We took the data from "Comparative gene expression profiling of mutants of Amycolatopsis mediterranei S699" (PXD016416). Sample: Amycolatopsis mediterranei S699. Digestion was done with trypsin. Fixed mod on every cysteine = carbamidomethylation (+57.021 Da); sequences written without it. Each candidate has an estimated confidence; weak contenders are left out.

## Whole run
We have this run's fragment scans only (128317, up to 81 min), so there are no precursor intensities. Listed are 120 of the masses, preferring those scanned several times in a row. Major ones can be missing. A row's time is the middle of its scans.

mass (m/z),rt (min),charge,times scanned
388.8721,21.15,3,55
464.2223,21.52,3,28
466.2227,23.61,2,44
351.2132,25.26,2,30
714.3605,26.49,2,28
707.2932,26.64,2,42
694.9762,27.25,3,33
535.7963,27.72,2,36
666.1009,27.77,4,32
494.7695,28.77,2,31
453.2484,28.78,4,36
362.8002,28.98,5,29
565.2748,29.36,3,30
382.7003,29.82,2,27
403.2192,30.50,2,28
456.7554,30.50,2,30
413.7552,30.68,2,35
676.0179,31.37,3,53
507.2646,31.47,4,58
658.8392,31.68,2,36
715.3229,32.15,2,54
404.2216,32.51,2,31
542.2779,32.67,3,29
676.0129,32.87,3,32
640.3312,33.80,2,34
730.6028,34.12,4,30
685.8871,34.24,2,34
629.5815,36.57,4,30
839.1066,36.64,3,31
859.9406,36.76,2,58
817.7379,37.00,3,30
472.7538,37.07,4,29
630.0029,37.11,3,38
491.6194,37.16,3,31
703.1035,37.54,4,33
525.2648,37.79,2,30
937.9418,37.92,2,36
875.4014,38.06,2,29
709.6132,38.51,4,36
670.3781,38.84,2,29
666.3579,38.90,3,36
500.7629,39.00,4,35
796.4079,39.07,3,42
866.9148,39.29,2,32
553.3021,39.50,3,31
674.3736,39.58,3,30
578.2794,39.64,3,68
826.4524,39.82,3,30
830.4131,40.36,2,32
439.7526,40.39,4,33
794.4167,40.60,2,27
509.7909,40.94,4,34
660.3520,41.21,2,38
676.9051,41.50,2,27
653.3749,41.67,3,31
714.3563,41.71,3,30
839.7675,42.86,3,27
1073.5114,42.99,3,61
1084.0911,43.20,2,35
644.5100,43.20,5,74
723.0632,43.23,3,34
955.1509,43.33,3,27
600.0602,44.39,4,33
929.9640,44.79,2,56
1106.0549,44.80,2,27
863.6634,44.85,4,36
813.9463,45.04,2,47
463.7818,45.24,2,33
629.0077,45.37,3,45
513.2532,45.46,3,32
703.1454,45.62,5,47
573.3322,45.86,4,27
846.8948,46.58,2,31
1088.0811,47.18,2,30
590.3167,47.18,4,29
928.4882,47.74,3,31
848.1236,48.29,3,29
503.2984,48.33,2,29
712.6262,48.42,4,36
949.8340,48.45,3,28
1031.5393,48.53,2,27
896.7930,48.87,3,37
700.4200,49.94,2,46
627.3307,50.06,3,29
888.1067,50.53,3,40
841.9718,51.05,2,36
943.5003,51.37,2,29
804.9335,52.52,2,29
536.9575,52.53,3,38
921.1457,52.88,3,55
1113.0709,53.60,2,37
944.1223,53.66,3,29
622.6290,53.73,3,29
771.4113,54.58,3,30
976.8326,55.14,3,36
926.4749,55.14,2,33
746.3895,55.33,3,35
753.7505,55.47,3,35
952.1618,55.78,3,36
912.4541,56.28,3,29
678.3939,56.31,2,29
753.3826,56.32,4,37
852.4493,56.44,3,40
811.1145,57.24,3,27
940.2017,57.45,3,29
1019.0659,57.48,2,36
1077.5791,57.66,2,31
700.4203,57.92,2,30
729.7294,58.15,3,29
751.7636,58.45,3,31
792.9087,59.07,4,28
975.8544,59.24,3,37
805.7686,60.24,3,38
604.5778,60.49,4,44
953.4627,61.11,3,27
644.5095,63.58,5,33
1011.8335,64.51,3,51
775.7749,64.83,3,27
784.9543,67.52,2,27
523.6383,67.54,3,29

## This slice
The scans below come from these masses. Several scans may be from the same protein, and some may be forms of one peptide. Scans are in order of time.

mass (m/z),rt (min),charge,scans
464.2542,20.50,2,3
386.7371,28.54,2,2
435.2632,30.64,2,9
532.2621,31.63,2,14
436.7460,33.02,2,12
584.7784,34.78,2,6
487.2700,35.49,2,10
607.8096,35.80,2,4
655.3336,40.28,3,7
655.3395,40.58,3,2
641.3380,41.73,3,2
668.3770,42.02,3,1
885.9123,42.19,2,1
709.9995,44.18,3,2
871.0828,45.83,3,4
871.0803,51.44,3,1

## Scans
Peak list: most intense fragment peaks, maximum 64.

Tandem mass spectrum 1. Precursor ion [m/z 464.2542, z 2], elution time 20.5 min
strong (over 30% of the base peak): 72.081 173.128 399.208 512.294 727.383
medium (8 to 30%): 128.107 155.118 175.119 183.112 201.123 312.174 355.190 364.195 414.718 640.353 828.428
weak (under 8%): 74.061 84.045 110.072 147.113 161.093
Ions assigned:
y1 +R 175.119
y2 +H 312.174
y3 +S 399.208
y4 +L 512.294
y5 +Q 640.353
y6 +S 727.383
y6²⁺ 364.195
y7 +T 828.428
y7²⁺ 414.718
b2 +VT 201.123
y6-H2O²⁺ 355.190
b2-H2O 183.112
a2 173.128
immonium V 72.081
immonium T 74.061
immonium Q-NH3 84.045
immonium H 110.072
Possible identities:
1) VTSQLSHR (very strong, 99%)

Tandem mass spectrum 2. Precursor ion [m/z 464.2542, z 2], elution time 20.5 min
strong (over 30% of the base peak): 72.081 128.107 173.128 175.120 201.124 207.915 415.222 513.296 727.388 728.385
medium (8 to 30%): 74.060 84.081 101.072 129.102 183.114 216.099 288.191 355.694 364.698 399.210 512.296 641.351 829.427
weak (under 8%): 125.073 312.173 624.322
Same precursor as scan 1 and at about the same time. The peaks in common include scan 1's b2, y1, y3, y4 and y6.
Ions assigned:
y1 +R 175.120
y3 +SH 399.210
y4 +L 512.296
y6 +SQ 727.388
b2 +VT 201.124
b2-H2O 183.114
a2 173.128
int. SQ 216.099
immonium V 72.081
immonium T 74.060
immonium Q 101.072
Possible identities:
1) VTSQLSHR (very strong, 99%)

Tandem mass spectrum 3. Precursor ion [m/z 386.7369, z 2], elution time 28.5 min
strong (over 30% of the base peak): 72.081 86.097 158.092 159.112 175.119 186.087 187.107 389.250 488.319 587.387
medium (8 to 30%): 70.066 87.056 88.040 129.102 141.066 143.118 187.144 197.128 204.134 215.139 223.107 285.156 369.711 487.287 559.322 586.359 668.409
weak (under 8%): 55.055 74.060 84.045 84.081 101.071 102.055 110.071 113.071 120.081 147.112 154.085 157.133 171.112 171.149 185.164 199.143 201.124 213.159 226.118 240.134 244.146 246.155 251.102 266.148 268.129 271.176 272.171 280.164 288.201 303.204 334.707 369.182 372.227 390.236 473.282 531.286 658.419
Ions assigned:
y1 +R 175.119
y2 +I 288.201
y3 +T 389.250
y4 +V 488.319
y5 +V 587.387
y6 +A 658.419
b2 +NA 186.087
b3 +V 285.156
y2-NH3 271.176
y3-NH3 372.227
b3-NH3 268.129
a1 87.056
a2 158.092
int. AV-CO 143.118
int. AV 171.112
int. VV-CO 171.149
int. TI-CO 187.144
int. TI-H2O 197.128
int. VV 199.143
int. VT 201.124
int. TI 215.139
immonium V 72.081
immonium T 74.060
immonium L/I 86.097
Possible identities:
1) NAVVTIR (very strong, 99%)

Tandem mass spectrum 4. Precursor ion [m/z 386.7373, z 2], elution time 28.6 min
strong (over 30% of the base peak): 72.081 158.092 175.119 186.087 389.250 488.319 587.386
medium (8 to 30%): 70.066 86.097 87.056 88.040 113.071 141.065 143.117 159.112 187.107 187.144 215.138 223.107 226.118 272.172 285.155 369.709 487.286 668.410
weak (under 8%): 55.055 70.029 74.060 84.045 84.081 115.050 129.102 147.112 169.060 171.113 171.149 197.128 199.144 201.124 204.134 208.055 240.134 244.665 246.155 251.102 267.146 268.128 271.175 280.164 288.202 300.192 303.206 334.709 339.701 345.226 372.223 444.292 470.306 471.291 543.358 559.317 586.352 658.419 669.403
Same precursor as scan 3 and at about the same time. Recurring here: that scan's b2, b3, y1, y2, y3, y4, y5 and y6.
Ions assigned:
y1 +R 175.119
y2 +I 288.202
y3 +T 389.250
y4 +V 488.319
y4²⁺ 244.665
y5 +V 587.386
y6 +A 658.419
b2 +NA 186.087
b3 +V 285.155
y2-NH3 271.175
y3-NH3 372.223
y4-H2O 470.306
y4-NH3 471.291
b2-NH3 169.060
b3-H2O 267.146
b3-NH3 268.128
a1 87.056
a2 158.092
int. AV-CO 143.117
int. AV 171.113
int. VV-CO 171.149
int. TI-CO 187.144
int. TI-H2O 197.128
int. VV 199.144
int. VT 201.124
int. TI 215.138
int. VVT 300.192
immonium V 72.081
immonium T 74.060
immonium L/I 86.097
Possible identities:
1) NAVVTIR (very strong, 99%)

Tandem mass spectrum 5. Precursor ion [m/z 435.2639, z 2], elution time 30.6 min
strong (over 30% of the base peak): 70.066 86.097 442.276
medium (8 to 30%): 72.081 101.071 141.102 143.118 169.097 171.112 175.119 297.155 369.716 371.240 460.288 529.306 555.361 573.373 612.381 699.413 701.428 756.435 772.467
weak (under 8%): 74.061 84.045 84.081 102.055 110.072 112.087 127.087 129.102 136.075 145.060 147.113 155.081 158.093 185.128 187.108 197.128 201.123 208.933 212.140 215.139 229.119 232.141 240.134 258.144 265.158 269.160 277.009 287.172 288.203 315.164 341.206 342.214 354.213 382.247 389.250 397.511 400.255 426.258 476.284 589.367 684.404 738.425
Ions assigned:
y1 +R 175.119
y3 +PV 371.240
y4 +A 442.276
y5 +I 555.361
y6 +G 612.381
y7 +S 699.413
y8 +G 756.435
b2 +LG 171.112
b3 +S 258.144
b4 +G 315.164
y1-NH3 158.093
y3-NH3 354.213
y7-H2O²⁺ 341.206
y8-H2O 738.425
y8-H2O²⁺ 369.716
b3-H2O 240.134
b4-H2O 297.155
a2 143.118
a4 287.172
p-H2O²⁺ 426.258
int. AP-CO 141.102
int. GS 145.060
int. AP 169.097
int. IA 185.128
int. PV 197.128
immonium P 70.066
immonium V 72.081
immonium L/I 86.097
immonium R-NH3 112.087
Possible identities:
1) LGSGIAPVR (very strong, 99%)

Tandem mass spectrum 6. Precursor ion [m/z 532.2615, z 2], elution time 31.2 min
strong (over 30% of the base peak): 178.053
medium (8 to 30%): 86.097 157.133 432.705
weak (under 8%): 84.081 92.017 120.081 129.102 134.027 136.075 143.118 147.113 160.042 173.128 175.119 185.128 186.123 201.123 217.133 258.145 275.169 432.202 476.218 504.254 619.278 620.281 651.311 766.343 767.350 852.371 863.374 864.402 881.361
Ions assigned:
y1 +R 175.119
y4 +NQS 504.254
y5 +D 619.278
y6 +F 766.343
y7²⁺ +P 432.202
b2 +IS 201.123
a2 173.128
immonium L/I 86.097
immonium F 120.081
Possible identities:
1) ISPFDNQSR (very strong, 99%)

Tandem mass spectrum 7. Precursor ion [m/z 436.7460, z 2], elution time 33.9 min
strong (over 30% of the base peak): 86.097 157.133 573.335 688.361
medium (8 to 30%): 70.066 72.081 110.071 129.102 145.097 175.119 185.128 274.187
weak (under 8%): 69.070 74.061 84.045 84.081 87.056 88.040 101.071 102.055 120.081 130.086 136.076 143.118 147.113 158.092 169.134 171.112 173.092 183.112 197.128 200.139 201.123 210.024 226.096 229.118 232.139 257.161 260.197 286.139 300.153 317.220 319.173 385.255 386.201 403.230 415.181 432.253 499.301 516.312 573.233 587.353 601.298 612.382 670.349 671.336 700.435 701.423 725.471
Ions assigned:
y1 +R 175.119
y2 +V 274.187
y3 +E 403.230
y4 +L 516.312
y5 +G 573.335
y6 +D 688.361
b2 +AI 185.128
b3 +D 300.153
y1-NH3 158.092
y2-NH3 257.161
y3-NH3 386.201
y6-H2O 670.349
y6-NH3 671.336
a2 157.133
int. GL-CO 143.118
int. GL 171.112
int. ID-CO 201.123
int. ID 229.118
int. IDG 286.139
int. DGLE 415.181
immonium V 72.081
immonium E-H2O 84.045
immonium L/I 86.097
immonium D 88.040
immonium E 102.055
Possible identities:
1) AIDGLEVR (very strong, 99%)

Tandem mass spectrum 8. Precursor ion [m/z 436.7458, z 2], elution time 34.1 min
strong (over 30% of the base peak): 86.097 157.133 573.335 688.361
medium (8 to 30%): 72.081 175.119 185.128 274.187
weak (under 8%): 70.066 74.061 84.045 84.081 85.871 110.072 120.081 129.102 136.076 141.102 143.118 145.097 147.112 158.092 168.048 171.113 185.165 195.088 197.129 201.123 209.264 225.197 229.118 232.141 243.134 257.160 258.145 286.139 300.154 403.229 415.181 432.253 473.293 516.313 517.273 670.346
Same precursor as scan 7 and at about the same time. Shared peaks include scan 7's b2, b3, y1, y2, y3, y4, y5 and y6.
Ions assigned:
y1 +R 175.119
y2 +V 274.187
y3 +E 403.229
y4 +L 516.313
y5 +G 573.335
y6 +D 688.361
b2 +AI 185.128
b3 +D 300.154
y1-NH3 158.092
y2-NH3 257.160
y6-H2O 670.346
a2 157.133
int. GL-CO 143.118
int. GL 171.113
int. ID-CO 201.123
int. ID 229.118
int. LE 243.134
int. IDG 286.139
int. DGLE 415.181
immonium V 72.081
immonium E-H2O 84.045
immonium L/I 86.097
Possible identities:
1) AIDGLEVR (very strong, 99%)

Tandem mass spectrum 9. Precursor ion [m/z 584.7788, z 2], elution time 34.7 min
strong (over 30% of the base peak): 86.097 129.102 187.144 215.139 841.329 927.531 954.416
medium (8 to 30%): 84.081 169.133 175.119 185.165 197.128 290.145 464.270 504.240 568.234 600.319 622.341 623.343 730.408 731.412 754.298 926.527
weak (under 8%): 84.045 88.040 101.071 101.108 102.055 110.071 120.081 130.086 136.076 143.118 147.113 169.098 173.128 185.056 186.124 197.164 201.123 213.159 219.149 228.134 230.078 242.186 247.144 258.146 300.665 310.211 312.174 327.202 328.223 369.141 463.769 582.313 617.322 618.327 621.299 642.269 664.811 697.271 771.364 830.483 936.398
Ions assigned:
y1 +R 175.119
y2 +D 290.145
y4 +YD 568.234
y5 +E 697.271
y6 +G 754.298
y7 +S 841.329
y8 +L 954.416
b2 +TL 215.139
b3 +L 328.223
y6-NH3²⁺ 369.141
y8-H2O 936.398
b2-H2O 197.128
b3-H2O 310.211
a2 187.144
int. LS-CO 173.128
int. LS 201.123
int. LSG 258.146
immonium E-H2O 84.045
immonium L/I 86.097
immonium D 88.040
immonium E 102.055
immonium Y 136.076
Possible identities:
1) TLLSGEYDDR (very strong, 99%)
Probable co-eluting peptide: KIPVLIGGGGEK (2+, m/z 584.36): y1 147.113, b2 242.186, y6 504.240, y7 617.322, y8 730.408, y10 926.527

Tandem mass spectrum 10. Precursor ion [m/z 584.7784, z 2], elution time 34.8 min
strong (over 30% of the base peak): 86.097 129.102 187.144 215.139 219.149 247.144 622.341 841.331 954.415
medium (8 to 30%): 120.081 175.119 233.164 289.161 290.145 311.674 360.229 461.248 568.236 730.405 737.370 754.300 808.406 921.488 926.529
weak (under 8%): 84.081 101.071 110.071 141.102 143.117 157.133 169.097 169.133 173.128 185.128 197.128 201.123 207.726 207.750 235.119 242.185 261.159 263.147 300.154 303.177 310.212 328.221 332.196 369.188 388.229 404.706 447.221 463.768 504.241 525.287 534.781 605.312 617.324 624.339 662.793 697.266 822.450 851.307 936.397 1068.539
Same precursor as scan 9 and at about the same time. Shared peaks include that scan's b2, b3, y1, y2, y4, y6, y7 and y8.
Ions assigned:
y1 +R 175.119
y2 +D 290.145
y4 +YD 568.236
y6 +GE 754.300
y7 +S 841.331
y8 +L 954.415
b2 +TL 215.139
b3 +L 328.221
y8-H2O 936.397
b2-H2O 197.128
b3-H2O 310.212
a2 187.144
int. LS-CO 173.128
int. LS 201.123
immonium L/I 86.097
Possible identities:
1) TLLSGEYDDR (very strong, 99%)
Probable co-eluting peptide: VFLADPHVGGR (2+, m/z 584.32): b2 247.144, y3 289.161, b3 360.229, y4 388.229, y5 525.287, y6 622.341, y7 737.370, y8 808.406, y9 921.488

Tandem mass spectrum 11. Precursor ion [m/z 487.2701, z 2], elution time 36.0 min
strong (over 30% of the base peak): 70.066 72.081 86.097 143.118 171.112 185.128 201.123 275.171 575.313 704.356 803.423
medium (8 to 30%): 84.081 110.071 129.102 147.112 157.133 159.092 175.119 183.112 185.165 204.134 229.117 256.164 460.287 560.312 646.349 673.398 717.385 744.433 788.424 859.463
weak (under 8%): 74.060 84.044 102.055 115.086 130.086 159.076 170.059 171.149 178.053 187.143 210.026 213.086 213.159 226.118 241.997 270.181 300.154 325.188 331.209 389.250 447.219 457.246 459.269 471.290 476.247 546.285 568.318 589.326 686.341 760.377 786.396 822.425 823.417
Ions assigned:
y1 +R 175.119
y3 +TL 389.250
y4 +A 460.287
y5 +D 575.313
y6 +E 704.356
y7 +V 803.423
b2 +AV 171.112
b3 +V 270.181
b7 686.341
y7-NH3 786.396
a2 143.118
int. VE-CO 201.123
int. VE 229.117
immonium V 72.081
immonium T 74.060
immonium E-H2O 84.044
immonium L/I 86.097
immonium E 102.055
Possible identities:
1) AVVEDATLR (very strong, 99%)

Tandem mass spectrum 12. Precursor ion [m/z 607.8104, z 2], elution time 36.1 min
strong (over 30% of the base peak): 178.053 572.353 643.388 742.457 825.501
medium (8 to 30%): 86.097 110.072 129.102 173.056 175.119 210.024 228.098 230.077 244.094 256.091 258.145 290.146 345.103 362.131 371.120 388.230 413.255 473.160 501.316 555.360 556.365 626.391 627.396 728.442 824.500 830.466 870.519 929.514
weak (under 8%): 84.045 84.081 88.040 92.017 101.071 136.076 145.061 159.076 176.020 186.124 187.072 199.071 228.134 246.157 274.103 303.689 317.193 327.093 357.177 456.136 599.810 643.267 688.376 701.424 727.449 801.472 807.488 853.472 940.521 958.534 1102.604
Ions assigned:
y1 +R 175.119
y2 +A 246.157
y3 +A 317.193
y4 +A 388.230
y5 +L 501.316
y6 +A 572.353
y7 +A 643.388
y8 +V 742.457
y9 +Q 870.519
b2 +DG 173.056
b3 +G 230.077
b4 +D 345.103
b5 +Q 473.160
b7 +VA 643.267
b4-H2O 327.093
b5-NH3 456.136
a1 88.040
a2 145.061
int. QV 228.134
int. DQ 244.094
immonium Q-NH3 84.045
immonium L/I 86.097
immonium Q 101.071
Possible identities:
1) DGGDQVAALAAAR (very strong, 99%)
Probable co-eluting peptide: DGTDPTAPGLIR (2+, m/z 606.81): b3 274.103, y5 555.360, y7 727.449, y8 824.500

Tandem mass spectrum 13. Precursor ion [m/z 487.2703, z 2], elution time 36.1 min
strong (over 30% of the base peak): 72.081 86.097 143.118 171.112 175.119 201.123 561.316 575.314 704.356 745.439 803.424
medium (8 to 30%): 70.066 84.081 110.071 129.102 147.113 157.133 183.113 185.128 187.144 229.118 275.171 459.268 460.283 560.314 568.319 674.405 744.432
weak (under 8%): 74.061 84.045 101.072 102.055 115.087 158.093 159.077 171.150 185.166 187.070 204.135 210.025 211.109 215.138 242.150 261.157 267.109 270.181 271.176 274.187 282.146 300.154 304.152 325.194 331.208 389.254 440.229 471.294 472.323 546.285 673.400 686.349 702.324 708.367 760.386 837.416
The same precursor as scan 11 and at about the same time. Recurring here: that scan's b2, b3, y1, y3, y4, y5, y6 and y7.
Ions assigned:
y1 +R 175.119
y3 +TL 389.254
y4 +A 460.283
y5 +D 575.314
y6 +E 704.356
y7 +V 803.424
b2 +AV 171.112
b3 +V 270.181
y1-NH3 158.093
y2-NH3 271.176
y6-H2O 686.349
a2 143.118
int. DA-CO 159.077
int. DA 187.070
int. TL-CO 187.144
int. VE-CO 201.123
int. VE-H2O 211.109
int. TL 215.138
int. VE 229.118
immonium V 72.081
immonium T 74.061
immonium E-H2O 84.045
immonium L/I 86.097
immonium E 102.055
Possible identities:
1) AVVEDATLR (very strong, 99%)

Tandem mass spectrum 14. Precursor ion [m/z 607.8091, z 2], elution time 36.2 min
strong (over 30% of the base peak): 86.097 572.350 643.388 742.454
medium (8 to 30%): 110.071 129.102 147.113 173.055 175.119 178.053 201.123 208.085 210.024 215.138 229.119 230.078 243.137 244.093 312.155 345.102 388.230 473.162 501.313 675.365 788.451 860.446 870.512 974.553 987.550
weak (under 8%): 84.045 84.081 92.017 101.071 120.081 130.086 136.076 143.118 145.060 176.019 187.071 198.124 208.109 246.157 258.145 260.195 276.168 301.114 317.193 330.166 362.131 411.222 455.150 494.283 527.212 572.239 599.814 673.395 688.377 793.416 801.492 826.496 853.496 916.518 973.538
The same precursor as scan 12 and at about the same time. Shared peaks include scan 12's y2, y3, y4, y5, y6, y7, y8 and y9.
Ions assigned:
y1 +R 175.119
y2 +A 246.157
y3 +A 317.193
y4 +A 388.230
y5 +L 501.313
y6 +A 572.350
y7 +A 643.388
y8 +V 742.454
y9 +Q 870.512
b2 +DG 173.055
b3 +G 230.078
b4 +D 345.102
b5 +Q 473.162
y9-NH3 853.496
b5-H2O 455.150
a2 145.060
int. DQ 244.093
int. GDQ 301.114
immonium Q-NH3 84.045
immonium L/I 86.097
immonium Q 101.071
Possible identities:
1) DGGDQVAALAAAR (very strong, 99%)

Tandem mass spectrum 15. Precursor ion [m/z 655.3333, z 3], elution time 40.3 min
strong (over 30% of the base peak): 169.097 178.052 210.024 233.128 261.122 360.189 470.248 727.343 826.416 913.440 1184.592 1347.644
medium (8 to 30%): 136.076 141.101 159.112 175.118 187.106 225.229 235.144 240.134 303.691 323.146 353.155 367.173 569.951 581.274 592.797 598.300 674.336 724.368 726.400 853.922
Ions assigned:
y1 +R 175.118
y4 +GTH 470.248
y5 +Q 598.300
y6 +E 727.343
y7 +V 826.416
y8 +S 913.440
y11 +GTL 1184.592
y11²⁺ 592.797
y12 +Y 1347.644
y12²⁺ 674.336
y15²⁺ +PYV 853.922
b2 +VS 187.106
y5-NH3 581.274
b2-H2O 169.097
b3-H2O 240.134
a2 159.112
int. PY-CO 233.128
int. PY 261.122
int. PYV 360.189
immonium Y 136.076
Possible identities:
1) VSAPYVYGTLSVEQGTHR (very strong, 99%)

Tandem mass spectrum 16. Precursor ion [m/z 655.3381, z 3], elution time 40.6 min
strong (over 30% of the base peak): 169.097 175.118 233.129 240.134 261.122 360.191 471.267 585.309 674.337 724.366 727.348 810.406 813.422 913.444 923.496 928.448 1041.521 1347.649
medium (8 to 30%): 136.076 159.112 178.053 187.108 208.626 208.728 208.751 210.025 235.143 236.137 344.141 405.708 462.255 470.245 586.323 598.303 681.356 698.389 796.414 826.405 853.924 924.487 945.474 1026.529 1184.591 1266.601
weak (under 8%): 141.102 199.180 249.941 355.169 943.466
Same precursor as scan 15 and at about the same time. Recurring here: scan 15's y5, y6, y7, y8, y11, y12, y12²⁺ and y15²⁺.
Ions assigned:
y1 +R 175.118
y4 +GTH 470.245
y5 +Q 598.303
y6 +E 727.348
y7 +V 826.405
y8 +S 913.444
y9 +L 1026.529
y11 +GT 1184.591
y12 +Y 1347.649
y12²⁺ 674.337
y15²⁺ +PYV 853.924
b2 +VS 187.108
y6-H2O²⁺ 355.169
b2-H2O 169.097
b3-H2O 240.134
a2 159.112
int. PYV 360.191
immonium Y 136.076
Possible identities:
1) VSAPYVYGTLSVEQGTHR (strong, 90%)

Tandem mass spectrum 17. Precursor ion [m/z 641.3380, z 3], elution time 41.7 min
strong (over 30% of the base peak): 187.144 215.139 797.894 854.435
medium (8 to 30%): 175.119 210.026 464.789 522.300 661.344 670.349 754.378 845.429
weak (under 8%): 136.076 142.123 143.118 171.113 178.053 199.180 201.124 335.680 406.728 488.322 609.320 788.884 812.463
Ions assigned:
y1 +R 175.119
y4 +VTI 488.322
y8²⁺ 464.789
y9²⁺ +D 522.300
y11²⁺ +YD 661.344
y13²⁺ +GE 754.378
y14²⁺ +S 797.894
y15²⁺ +L 854.435
b2 +TL 215.139
y14-H2O²⁺ 788.884
y15-H2O²⁺ 845.429
a2 187.144
int. AV-CO 143.118
int. AV 171.113
int. LS 201.124
immonium Y 136.076
Possible identities:
1) TLLSGEYDDRNAVVTIR (very strong, 99%)

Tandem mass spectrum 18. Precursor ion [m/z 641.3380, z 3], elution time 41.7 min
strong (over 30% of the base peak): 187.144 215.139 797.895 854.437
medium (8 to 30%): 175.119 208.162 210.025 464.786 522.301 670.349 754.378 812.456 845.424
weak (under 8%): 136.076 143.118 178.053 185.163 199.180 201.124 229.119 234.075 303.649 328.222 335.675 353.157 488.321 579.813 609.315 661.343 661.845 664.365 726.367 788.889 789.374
Same precursor as scan 17 and at about the same time. Recurring here: that scan's y1, y4, y8²⁺, y9²⁺, y11²⁺, y13²⁺, y14²⁺ and y15²⁺.
Ions assigned:
y1 +R 175.119
y4 +VTI 488.321
y8²⁺ 464.786
y9²⁺ +D 522.301
y10²⁺ +D 579.813
y11²⁺ +Y 661.343
y13²⁺ +GE 754.378
y14²⁺ +S 797.895
y15²⁺ +L 854.437
b2 +TL 215.139
b3 +L 328.222
y14-H2O²⁺ 788.889
y14-NH3²⁺ 789.374
y15-H2O²⁺ 845.424
a2 187.144
int. LS 201.124
immonium Y 136.076
y11²⁺ isotope 661.845
Possible identities:
1) TLLSGEYDDRNAVVTIR (very strong, 99%)

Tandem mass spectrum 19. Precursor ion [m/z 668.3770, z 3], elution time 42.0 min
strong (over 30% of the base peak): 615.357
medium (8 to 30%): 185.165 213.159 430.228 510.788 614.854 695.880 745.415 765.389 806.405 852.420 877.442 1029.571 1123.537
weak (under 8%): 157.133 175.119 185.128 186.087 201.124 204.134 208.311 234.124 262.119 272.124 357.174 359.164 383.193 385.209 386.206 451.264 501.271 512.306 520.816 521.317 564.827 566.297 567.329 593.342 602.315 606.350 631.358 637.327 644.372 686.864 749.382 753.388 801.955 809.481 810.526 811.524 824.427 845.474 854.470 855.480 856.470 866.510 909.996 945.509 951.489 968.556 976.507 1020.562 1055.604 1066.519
Ions assigned:
y1 +R 175.119
y11 1020.562
y11²⁺ 510.788
y12²⁺ +L 567.329
y13²⁺ +Q 631.358
y14²⁺ +E 695.880
y15²⁺ +V 745.415
y16²⁺ +L 801.955
y17²⁺ +S 845.474
y18²⁺ +E 909.996
y19²⁺ +A 945.509
b2 +LA 185.128
b4-H2O 383.193
a2 157.133
Possible identities:
1) LAESLVEQLPPVGAGGGRPR (strong, 90%)
Probable co-eluting peptide: ANVTKPVVGYVAGFTAPEGK (3+, m/z 669.03): b2 186.087, y2 204.134, b4 386.206, y4 430.228, y6 602.315, y7 749.382, y8 806.405, b8 809.481, b9 866.510, y9 877.442, y10 976.507, b10 1029.571

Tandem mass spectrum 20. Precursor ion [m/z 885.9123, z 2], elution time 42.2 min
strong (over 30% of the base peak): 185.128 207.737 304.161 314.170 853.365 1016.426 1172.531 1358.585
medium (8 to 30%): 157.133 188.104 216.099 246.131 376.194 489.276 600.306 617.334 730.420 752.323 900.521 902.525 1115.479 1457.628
Ions assigned:
y2 +ER 304.161
y6 752.323
y7 +T 853.365
y8 +Y 1016.426
y9 +V 1115.479
y10 +G 1172.531
y12 +GE 1358.585
y13 +V 1457.628
b2 +IA 185.128
b3 +E 314.170
a2 157.133
Possible identities:
1) IAEVGEGVYTGEFDER (very strong, 99%)

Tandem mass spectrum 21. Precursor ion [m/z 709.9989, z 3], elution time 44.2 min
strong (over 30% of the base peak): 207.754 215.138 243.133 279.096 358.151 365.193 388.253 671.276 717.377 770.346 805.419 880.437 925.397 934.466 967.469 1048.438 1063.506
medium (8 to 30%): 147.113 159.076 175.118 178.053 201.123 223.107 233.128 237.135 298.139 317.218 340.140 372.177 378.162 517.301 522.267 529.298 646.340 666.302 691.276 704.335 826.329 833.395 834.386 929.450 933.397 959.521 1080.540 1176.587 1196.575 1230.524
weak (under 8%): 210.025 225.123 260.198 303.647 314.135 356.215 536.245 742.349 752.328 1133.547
Ions assigned:
y1 +K 147.113
y2 +I 260.198
y3 +G 317.218
y4 +A 388.253
y5 +E 517.301
y6 +E 646.340
y7 +A 717.377
y8 +Y 880.437
y9 +S 967.469
y10 +I 1080.540
b3 +HGY 358.151
b6 +PTD 671.276
b7 +V 770.346
b8 +Y 933.397
b9 +D 1048.438
b3-H2O 340.140
b7-H2O 752.328
b11-H2O 1230.524
a7 742.349
p-NH3³⁺ 704.335
int. IS 201.123
int. YD 279.096
int. PTD 314.135
Possible identities:
1) HGYPTDVYDISYAEEAGIK (very strong, 99%)
Probable co-eluting peptide: ELLEESPVFAER (2+, m/z 709.86): y1 175.118, b2 243.133, b3 356.215, y4 522.267, y7 805.419, y8 934.466, y9 1063.506, y10 1176.587

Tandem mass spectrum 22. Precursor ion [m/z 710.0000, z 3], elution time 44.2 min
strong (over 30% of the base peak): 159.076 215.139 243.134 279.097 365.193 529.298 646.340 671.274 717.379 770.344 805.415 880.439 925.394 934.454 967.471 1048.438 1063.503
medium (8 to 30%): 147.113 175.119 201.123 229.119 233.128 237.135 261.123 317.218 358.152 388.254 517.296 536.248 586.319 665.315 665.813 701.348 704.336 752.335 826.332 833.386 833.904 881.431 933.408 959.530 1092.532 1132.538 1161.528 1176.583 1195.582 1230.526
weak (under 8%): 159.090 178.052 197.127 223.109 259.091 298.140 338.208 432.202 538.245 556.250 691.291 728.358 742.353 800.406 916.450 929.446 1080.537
Same precursor as scan 21 and at about the same time. Recurring here: scan 21's y1, y3, y4, y5, y6, y7, y8 and y9.
Ions assigned:
y1 +K 147.113
y3 +GI 317.218
y4 +A 388.254
y5 +E 517.296
y6 +E 646.340
y7 +A 717.379
y8 +Y 880.439
y9 +S 967.471
y11 +DI 1195.582
b3 +HGY 358.152
b5 +PT 556.250
b6 +D 671.274
b7 +V 770.344
b8 +Y 933.408
b9 +D 1048.438
b10 +I 1161.528
b5-H2O 538.245
b7-H2O 752.335
b11-H2O 1230.526
a7 742.353
int. IS 201.123
int. DI 229.119
int. YP-CO 233.128
int. EE 259.091
int. YP 261.123
int. YD 279.097
int. PTDVYD 691.291
Possible identities:
1) HGYPTDVYDISYAEEAGIK (very strong, 99%)

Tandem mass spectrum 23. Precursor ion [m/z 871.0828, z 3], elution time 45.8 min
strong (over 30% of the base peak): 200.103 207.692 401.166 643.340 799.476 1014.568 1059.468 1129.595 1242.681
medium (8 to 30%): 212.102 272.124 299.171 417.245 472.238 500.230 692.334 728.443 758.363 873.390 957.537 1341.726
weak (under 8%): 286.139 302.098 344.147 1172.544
Ions assigned:
y4 417.245
y6 +PE 643.340
y7 +D 758.363
y8 +D 873.390
y9 +W 1059.468
y10 +L 1172.544
y12²⁺ +PN 692.334
b2 +AQ 200.103
b3 +V 299.171
int. VAD 286.139
Possible identities:
1) AQVADLEQQASSPNLWDDPEAAQK (strong, 90%)
Probable co-eluting peptide: VGDEVIDGSAAGQLAALR (2+, m/z 871.46): b3 272.124, b4 401.166, y7 728.443, y8 799.476, y11 1014.568, y12 1129.595, y13 1242.681

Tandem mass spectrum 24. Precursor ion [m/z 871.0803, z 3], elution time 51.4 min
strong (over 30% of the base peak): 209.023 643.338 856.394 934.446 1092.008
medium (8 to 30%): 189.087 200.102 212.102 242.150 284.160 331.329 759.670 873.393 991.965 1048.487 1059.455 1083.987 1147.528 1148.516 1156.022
The same precursor as scan 23, but 6 min later. Shared peaks include that scan's b2, y6, y8 and y9.
Ions assigned:
y6 643.338
y8 +DD 873.393
y9 +W 1059.455
b2 +AQ 200.102
y21-NH3²⁺ 1148.516
Possible identities:
1) AQVADLEQQASSPNLWDDPEAAQK (weak, 60%)

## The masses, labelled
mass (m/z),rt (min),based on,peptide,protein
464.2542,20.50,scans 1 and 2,VTSQLSHR,prfB
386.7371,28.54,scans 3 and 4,NAVVTIR,prfB
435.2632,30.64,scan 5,LGSGIAPVR,Hydroxydechloroatrazine ethylaminohydrolase (A0A9R0U798)
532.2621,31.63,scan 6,ISPFDNQSR,prfB
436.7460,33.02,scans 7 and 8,AIDGLEVR,prfB
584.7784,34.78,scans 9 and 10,TLLSGEYDDR,prfB
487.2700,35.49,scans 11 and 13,AVVEDATLR,Hydroxydechloroatrazine ethylaminohydrolase (A0A9R0U798)
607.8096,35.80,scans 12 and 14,DGGDQVAALAAAR,Hydroxydechloroatrazine ethylaminohydrolase (A0A9R0U798)
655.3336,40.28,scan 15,VSAPYVYGTLSVEQGTHR,prfB
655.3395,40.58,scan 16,VSAPYVYGTLSVEQGTHR,prfB
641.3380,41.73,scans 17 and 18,TLLSGEYDDRNAVVTIR,prfB
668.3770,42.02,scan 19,LAESLVEQLPPVGAGGGRPR,ESX secretion-associated protein EspG (A0A9R0NZI1)
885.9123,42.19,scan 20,IAEVGEGVYTGEFDER,Hydroxydechloroatrazine ethylaminohydrolase (A0A9R0U798)
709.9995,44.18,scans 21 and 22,HGYPTDVYDISYAEEAGIK,prfB
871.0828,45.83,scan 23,AQVADLEQQASSPNLWDDPEAAQK,prfB
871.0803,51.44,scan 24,AQVADLEQQASSPNLWDDPEAAQK (uncertain),"prfB, if the peptide is right"

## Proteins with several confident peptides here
- Scans 1, 2, 3, 4, 6, 7, 8, 9, 10, 15, 16, 17, 18, 21, 22 and 23: 9 peptides of Peptide chain release factor 2 (prfB, A0A9R0U6L9). These scans cover residues 22-53, 99-123, 149-167, 173-190 and 194-202 of its 357 residues. Scan 24 may belong here too.
- Scans 5, 11, 12, 13, 14 and 20: 4 peptides of Hydroxydechloroatrazine ethylaminohydrolase (RAM_09745, A0A9R0U798). These scans cover residues 30-45, 126-138, 293-301 and 416-424 of its 446 residues.